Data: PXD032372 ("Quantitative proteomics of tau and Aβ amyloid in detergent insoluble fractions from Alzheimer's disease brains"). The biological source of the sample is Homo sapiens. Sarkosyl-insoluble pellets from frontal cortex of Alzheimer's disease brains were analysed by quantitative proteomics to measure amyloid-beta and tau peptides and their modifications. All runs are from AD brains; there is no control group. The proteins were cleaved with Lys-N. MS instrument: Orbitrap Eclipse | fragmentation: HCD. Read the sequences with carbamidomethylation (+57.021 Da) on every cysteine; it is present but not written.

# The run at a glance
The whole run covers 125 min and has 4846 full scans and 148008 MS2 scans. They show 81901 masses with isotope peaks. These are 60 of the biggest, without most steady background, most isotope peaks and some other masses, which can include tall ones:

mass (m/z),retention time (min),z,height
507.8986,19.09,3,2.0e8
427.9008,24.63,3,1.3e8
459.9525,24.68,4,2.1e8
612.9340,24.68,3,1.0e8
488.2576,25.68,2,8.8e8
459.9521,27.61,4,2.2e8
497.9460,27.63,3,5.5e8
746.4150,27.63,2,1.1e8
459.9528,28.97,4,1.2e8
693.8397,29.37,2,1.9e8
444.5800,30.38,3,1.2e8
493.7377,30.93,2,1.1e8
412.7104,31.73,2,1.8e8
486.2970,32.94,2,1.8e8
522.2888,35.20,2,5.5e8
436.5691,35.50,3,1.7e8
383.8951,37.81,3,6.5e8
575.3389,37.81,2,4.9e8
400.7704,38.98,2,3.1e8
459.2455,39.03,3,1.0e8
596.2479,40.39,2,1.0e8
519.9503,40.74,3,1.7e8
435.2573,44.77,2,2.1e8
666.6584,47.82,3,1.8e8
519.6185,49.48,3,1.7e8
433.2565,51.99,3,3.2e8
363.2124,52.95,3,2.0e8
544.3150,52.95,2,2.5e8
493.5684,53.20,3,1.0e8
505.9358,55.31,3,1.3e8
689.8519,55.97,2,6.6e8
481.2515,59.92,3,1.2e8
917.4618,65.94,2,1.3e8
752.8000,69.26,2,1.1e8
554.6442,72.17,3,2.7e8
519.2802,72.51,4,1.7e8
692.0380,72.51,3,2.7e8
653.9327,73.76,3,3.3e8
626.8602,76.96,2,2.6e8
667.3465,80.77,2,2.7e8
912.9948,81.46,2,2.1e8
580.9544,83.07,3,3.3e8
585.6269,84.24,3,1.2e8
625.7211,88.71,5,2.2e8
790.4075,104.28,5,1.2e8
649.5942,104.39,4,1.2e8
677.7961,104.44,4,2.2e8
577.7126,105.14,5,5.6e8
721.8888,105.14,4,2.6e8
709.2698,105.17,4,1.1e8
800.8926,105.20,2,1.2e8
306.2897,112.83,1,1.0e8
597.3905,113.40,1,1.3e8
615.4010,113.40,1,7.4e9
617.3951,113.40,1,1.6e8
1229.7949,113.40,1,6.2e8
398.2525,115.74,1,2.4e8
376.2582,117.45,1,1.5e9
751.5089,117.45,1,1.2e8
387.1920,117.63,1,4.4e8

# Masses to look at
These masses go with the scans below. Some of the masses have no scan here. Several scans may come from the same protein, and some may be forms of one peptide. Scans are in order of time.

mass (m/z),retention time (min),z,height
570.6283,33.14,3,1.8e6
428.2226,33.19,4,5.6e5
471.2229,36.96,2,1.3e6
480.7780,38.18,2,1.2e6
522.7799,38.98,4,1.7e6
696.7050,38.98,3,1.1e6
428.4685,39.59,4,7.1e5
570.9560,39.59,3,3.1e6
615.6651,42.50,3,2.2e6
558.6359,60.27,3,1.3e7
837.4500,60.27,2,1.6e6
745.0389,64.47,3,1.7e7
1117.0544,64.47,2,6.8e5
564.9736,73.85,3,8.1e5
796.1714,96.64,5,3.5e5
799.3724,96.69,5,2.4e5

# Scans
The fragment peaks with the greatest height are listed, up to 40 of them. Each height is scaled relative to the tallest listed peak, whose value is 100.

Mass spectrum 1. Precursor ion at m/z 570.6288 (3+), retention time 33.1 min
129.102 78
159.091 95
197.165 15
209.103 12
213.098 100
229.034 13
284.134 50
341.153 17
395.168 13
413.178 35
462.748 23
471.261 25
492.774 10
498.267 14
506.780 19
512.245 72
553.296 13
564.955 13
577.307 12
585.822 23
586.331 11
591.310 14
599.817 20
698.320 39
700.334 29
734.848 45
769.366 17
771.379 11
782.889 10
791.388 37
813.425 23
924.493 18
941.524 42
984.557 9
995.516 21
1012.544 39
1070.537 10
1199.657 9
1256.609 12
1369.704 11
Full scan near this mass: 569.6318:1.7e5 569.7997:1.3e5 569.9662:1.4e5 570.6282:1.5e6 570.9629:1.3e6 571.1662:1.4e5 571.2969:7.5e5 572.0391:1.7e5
Interpreted peaks: y2 213.098; y3 284.134; y4 413.178; y5 512.245; y6 698.320; y7 769.366; y14 2+ 734.848; y15 2+ 791.388; b9 941.524; b9 2+ 471.261; b10 1012.544; b10 2+ 506.780; b11 2+ 599.817; y4-H2O 395.168; y15-NH3 2+ 782.889; b9-NH3 924.493; b9-NH3 2+ 462.748; b10-NH3 995.516; b10-NH3 2+ 498.267; b11-NH3 2+ 591.310; a10 984.557; precursor-NH3 3+ 564.955; int. AH 209.103; imm(W) 159.091
Potential peptides:
1) KIVRASNGDAWVEAHG	99%
From: Stress-70 protein, mitochondrial (HSPA9, P38646)

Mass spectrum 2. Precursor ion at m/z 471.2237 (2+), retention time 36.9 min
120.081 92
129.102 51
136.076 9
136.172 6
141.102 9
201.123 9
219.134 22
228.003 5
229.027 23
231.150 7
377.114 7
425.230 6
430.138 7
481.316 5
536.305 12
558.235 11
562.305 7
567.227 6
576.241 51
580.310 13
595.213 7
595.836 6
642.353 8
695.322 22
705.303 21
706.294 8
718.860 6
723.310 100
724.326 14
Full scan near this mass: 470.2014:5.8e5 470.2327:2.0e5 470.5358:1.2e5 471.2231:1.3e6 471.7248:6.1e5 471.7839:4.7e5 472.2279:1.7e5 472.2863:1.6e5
Interpreted peaks: y2 219.134; b5 576.241; b6 723.310; y2-H2O 201.123; b5-H2O 558.235; b6-H2O 705.303; b6-NH3 706.294; a6 695.322; int. CES 377.114; imm(F) 120.081
Potential peptides:
1) KCESAFLS	90%
From: Large ribosomal subunit protein eL24 (RPL24, P83731)

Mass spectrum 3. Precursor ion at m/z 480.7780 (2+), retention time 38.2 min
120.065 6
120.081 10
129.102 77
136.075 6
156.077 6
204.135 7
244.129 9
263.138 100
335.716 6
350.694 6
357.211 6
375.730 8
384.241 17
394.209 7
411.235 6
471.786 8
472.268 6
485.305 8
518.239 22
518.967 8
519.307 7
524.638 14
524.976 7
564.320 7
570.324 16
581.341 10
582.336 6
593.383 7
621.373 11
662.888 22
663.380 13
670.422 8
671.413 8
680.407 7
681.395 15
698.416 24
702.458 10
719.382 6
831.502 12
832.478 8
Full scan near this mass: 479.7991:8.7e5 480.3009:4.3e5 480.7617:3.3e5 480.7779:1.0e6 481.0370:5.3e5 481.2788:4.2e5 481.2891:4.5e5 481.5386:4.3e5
Interpreted peaks: y2 263.138; b2 244.129; b3 357.211; b4 485.305; b6 698.416; b5-H2O 581.341; b6-H2O 680.407; b6-NH3 681.395; a6 670.422; precursor-NH3 2+ 472.268; imm(F) 120.081
Potential peptides:
1) KDIKNVPF	95%
From: Stress-70 protein, mitochondrial (HSPA9, P38646)

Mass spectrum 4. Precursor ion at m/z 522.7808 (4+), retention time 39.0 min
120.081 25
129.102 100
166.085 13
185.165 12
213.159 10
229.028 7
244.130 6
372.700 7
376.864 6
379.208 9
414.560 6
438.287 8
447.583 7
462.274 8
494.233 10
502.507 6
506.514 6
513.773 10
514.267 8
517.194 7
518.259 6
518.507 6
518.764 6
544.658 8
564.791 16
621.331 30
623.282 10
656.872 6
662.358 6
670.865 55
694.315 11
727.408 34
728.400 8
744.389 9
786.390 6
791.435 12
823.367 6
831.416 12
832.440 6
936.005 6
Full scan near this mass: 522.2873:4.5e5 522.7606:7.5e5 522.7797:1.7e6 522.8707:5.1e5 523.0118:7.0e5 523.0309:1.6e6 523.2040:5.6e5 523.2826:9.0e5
Interpreted peaks: b2 244.130; b10 2+ 564.791; b10 3+ 376.864; b11 2+ 621.331; b11 3+ 414.560; b12 2+ 670.865; b12 3+ 447.583; b13 2+ 727.408; b14 2+ 791.435; b12-NH3 2+ 662.358
Potential peptides:
1) KDKGTGREQQIVIQSSGGLS	90%
From: Stress-70 protein, mitochondrial (HSPA9, P38646)
Likely co-fragmented peptide: KQIM[Oxidation]GGFKETKEAEDGFR, charge 4, m/z 522.51; its peaks: y3 379.208; y4 494.233; y5 623.282; y6 694.315

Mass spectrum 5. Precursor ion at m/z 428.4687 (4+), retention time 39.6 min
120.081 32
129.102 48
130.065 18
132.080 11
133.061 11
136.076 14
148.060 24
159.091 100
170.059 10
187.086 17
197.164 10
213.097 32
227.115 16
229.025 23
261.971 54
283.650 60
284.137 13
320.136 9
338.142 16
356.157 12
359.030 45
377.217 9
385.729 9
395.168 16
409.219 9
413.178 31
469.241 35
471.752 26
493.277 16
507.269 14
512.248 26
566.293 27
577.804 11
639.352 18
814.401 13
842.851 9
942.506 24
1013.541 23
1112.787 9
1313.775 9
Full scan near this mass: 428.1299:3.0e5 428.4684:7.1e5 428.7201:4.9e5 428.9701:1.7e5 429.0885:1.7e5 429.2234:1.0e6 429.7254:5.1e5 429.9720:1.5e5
Compared with scan 1, the neutral mass is about 0.98 Da heavier. Shared peaks include scan 1's y2, y3, y4 and y5. Shifted by that mass, divided by the ion's charge: scan 1's b9 to 942.506, b9 2+ to 471.752, b10 to 1013.541, b10 2+ to 507.269.
Interpreted peaks: y2 213.097; y3 284.137; y4 413.178; y5 512.248; b7 2+ 385.729; b9 942.506; b9 2+ 471.752; b10 1013.541; b10 2+ 507.269; y4-H2O 395.168; b7-NH3 2+ 377.217; imm(W) 159.091
Potential peptides:
1) KIVRASN[Deamidated]GDAWVEAHG	85%
2) something unlisted	15%
From: Stress-70 protein, mitochondrial (HSPA9, P38646)

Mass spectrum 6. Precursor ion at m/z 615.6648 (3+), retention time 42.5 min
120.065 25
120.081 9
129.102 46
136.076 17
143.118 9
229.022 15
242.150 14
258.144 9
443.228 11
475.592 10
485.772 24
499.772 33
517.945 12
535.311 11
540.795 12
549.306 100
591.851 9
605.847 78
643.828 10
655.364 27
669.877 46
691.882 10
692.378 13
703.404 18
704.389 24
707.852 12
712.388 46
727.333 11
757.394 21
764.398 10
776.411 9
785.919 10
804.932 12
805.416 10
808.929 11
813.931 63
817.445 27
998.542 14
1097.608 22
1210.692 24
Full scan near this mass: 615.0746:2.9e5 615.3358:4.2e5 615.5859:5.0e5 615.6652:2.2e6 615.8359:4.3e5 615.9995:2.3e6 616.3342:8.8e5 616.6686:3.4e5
Against scan 4, the neutral mass is about 243.12 Da lighter. Shifted by that mass, divided by the ion's charge: that scan's b10 2+ to 443.228 (b8 2+ here), b11 2+ to 499.772 (b9 2+ here), b12 2+ to 549.306 (b10 2+ here), b13 2+ to 605.847 (b11 2+ here), b14 2+ to 669.877 (b12 2+ here).
Interpreted peaks: b7 757.394; b8 2+ 443.228; b9 998.542; b9 2+ 499.772; b10 1097.608; b10 2+ 549.306; b11 1210.692; b11 2+ 605.847; b12 2+ 669.877; b16 2+ 813.931; y3-H2O 258.144; b10-NH3 2+ 540.795; b13-H2O 2+ 704.389; b15-H2O 2+ 776.411; b16-H2O 2+ 804.932; b16-NH3 2+ 805.416; int. QI 242.150
Potential peptides:
1) KGTGREQQIVIQSSGGLS	90%
From: Stress-70 protein, mitochondrial (HSPA9, P38646)

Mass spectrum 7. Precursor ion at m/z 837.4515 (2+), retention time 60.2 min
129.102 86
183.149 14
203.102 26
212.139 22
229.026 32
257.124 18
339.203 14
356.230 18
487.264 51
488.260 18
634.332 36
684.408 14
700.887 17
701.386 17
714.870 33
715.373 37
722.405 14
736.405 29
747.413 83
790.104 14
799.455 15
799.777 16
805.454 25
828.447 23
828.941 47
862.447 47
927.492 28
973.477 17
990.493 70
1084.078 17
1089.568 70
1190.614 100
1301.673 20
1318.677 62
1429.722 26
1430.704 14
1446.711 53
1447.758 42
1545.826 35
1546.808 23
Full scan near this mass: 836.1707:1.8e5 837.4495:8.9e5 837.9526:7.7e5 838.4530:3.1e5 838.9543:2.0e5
Interpreted peaks: y2 203.102; y5 487.264; y6 634.332; y7 747.413; y8 862.447; y9 990.493; y10 1089.568; y11 1190.614; y12 1318.677; y13 1446.711; y14 1545.826; b3 356.230; b6 684.408; b8 927.492; b12 2+ 700.887; b13 2+ 736.405; y9-NH3 973.477; y13-NH3 1429.722; y13-H2O 2+ 714.870; b3-NH3 339.203; precursor-H2O 2+ 828.447; precursor-NH3 2+ 828.941; int. QQ 257.124; b12 2+ 13C 701.386; y13-H2O 2+ 13C 715.373
Potential peptides:
1) KVQQTVQDLFGRAPS	99%
From: Stress-70 protein, mitochondrial (HSPA9, P38646)

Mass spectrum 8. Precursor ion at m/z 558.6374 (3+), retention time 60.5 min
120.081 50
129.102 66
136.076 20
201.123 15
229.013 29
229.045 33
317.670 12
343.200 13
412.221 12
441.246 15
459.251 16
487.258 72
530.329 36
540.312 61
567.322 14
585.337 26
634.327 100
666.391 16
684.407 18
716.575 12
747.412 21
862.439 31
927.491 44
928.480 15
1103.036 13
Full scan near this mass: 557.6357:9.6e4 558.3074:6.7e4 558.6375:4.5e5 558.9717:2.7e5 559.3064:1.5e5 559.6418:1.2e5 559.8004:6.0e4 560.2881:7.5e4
Same neutral mass as scan 7, at another charge and at about the same time. The peaks in common include scan 7's b6, b8, y5, y6, y7 and y8.
Interpreted peaks: y5 487.258; y6 634.327; y6 2+ 317.670; y7 747.412; y8 862.439; b5 585.337; b6 684.407; b8 927.491; b5-H2O 567.322; b6-H2O 666.391; int. TV 201.123; imm(F) 120.081
Potential peptides:
1) KVQQTVQDLFGRAPS	90%
From: Stress-70 protein, mitochondrial (HSPA9, P38646)

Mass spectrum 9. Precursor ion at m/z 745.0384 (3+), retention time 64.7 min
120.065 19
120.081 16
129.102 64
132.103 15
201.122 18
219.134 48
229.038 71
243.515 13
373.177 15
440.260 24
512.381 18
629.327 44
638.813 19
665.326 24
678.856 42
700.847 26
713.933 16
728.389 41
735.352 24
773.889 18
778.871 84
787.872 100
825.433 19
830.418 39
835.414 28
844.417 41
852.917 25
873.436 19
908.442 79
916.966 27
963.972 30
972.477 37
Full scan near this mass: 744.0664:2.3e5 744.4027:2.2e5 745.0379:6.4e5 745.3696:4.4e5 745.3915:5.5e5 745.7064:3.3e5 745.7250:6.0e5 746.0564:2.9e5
Interpreted peaks: y1 132.103; y2 219.134; b12 2+ 665.326; b13 2+ 700.847; b15 2+ 787.872; b16 2+ 844.417; b17 2+ 908.442; b18 2+ 972.477; y2-H2O 201.122; y7-H2O 728.389; b14-H2O 2+ 735.352; b15-H2O 2+ 778.871; b16-H2O 2+ 835.414; b18-NH3 2+ 963.972
Potential peptides:
1) KDSETGENIRQAASSLQQASL	90%
From: Stress-70 protein, mitochondrial (HSPA9, P38646)

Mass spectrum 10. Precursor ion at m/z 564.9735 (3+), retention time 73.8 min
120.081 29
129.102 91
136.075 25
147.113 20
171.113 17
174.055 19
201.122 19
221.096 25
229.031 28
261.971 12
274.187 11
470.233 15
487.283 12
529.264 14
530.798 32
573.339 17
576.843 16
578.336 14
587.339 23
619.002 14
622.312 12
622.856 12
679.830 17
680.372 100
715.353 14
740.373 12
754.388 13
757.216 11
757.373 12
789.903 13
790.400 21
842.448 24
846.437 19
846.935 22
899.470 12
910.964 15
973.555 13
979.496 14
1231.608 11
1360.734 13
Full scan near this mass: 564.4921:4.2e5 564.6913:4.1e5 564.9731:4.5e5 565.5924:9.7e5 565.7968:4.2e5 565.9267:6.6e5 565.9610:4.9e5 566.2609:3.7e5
Interpreted peaks: y2 221.096; b9 973.555; b9 2+ 487.283; b10 2+ 530.798; b11 2+ 587.339; b12 2+ 622.856; b13 2+ 680.372; b11-H2O 2+ 578.336; imm(F) 120.081
Potential peptides:
1) KFQRAITGASLADIMA	90%
From: Large ribosomal subunit protein eL24 (RPL24, P83731)

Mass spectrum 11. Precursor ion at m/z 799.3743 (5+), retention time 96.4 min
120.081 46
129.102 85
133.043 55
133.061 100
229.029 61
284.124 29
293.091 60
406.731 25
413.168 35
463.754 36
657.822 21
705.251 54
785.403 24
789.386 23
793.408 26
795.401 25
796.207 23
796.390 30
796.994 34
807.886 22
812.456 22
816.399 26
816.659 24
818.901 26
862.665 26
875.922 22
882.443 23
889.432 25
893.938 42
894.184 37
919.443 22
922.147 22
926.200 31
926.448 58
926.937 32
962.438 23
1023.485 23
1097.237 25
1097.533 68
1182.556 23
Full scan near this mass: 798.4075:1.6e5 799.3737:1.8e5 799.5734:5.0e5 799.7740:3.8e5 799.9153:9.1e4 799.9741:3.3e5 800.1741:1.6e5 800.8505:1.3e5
Interpreted peaks: y1 133.061; y2 293.091; y6 705.251; b7 812.456; b7 2+ 406.731; b8 2+ 463.754; b12 2+ 657.822; int. PAD 284.124; int. PADE 413.168; imm(F) 120.081; imm(C(cam)) 133.043
Potential peptides:
1) KERVEAVNMAEGIIHDTETKM[Oxidation]EEFKDQLPADECN	55%
2) something unlisted	45%
From: Stress-70 protein, mitochondrial (HSPA9, P38646), if the peptide is right

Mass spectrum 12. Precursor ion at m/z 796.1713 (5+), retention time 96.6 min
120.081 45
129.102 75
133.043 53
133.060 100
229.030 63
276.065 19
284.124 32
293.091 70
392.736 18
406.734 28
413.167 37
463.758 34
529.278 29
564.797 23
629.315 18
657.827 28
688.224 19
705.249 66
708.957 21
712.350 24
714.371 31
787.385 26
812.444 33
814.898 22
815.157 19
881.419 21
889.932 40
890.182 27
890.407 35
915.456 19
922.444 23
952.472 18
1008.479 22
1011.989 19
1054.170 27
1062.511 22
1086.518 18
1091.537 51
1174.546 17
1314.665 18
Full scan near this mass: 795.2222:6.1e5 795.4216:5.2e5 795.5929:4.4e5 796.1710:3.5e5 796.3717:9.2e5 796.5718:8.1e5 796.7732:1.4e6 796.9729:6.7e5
Interpreted peaks: y1 133.060; y2 293.091; y6 705.249; b7 2+ 406.734; b8 2+ 463.758; b9 2+ 529.278; b10 2+ 564.797; b11 2+ 629.315; b12 1314.665; b12 2+ 657.827; b13 2+ 714.371; b18 2+ 1011.989; b19 2+ 1062.511; b28 3+ 1091.537; y2-NH3 276.065; y6-NH3 688.224; int. PAD 284.124; int. PADE 413.167; imm(F) 120.081; imm(C(cam)) 133.043
Potential peptides:
1) KERVEAVNMAEGIIHDTETKMEEFKDQLPADECN	90%
From: Stress-70 protein, mitochondrial (HSPA9, P38646)

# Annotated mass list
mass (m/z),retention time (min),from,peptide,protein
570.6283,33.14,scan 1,KIVRASNGDAWVEAHG,HSPA9
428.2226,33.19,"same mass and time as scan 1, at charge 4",KIVRASNGDAWVEAHG,HSPA9
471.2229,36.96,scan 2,KCESAFLS,RPL24
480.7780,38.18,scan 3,KDIKNVPF,HSPA9
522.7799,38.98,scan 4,KDKGTGREQQIVIQSSGGLS,HSPA9
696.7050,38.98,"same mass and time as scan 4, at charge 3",KDKGTGREQQIVIQSSGGLS,HSPA9
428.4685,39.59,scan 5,KIVRASN[Deamidated]GDAWVEAHG,HSPA9
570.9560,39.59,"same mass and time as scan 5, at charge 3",KIVRASN[Deamidated]GDAWVEAHG,HSPA9
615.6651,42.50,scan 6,KGTGREQQIVIQSSGGLS,HSPA9
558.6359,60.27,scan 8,KVQQTVQDLFGRAPS,HSPA9
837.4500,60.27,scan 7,KVQQTVQDLFGRAPS,HSPA9
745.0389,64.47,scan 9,KDSETGENIRQAASSLQQASL,HSPA9
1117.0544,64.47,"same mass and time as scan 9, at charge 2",KDSETGENIRQAASSLQQASL,HSPA9
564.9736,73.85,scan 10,KFQRAITGASLADIMA,RPL24
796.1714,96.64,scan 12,KERVEAVNMAEGIIHDTETKMEEFKDQLPADECN,HSPA9
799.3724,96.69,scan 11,KERVEAVNMAEGIIHDTETKM[Oxidation]EEFKDQLPADECN (uncertain),"HSPA9, if the peptide is right"

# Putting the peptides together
- Scans 1, 3, 4, 5, 6, 7, 8, 9 and 12: 7 peptides of Stress-70 protein, mitochondrial (HSPA9, P38646). These scans cover residues 135-158, 394-408, 535-554, 576-609 and 625-645 of its 679 residues. Scan 11 may belong here too.
- Scans 2 and 10: 2 peptides of Large ribosomal subunit protein eL24 (RPL24, P83731). These scans cover residues 35-42 and 77-92 of its 157 residues.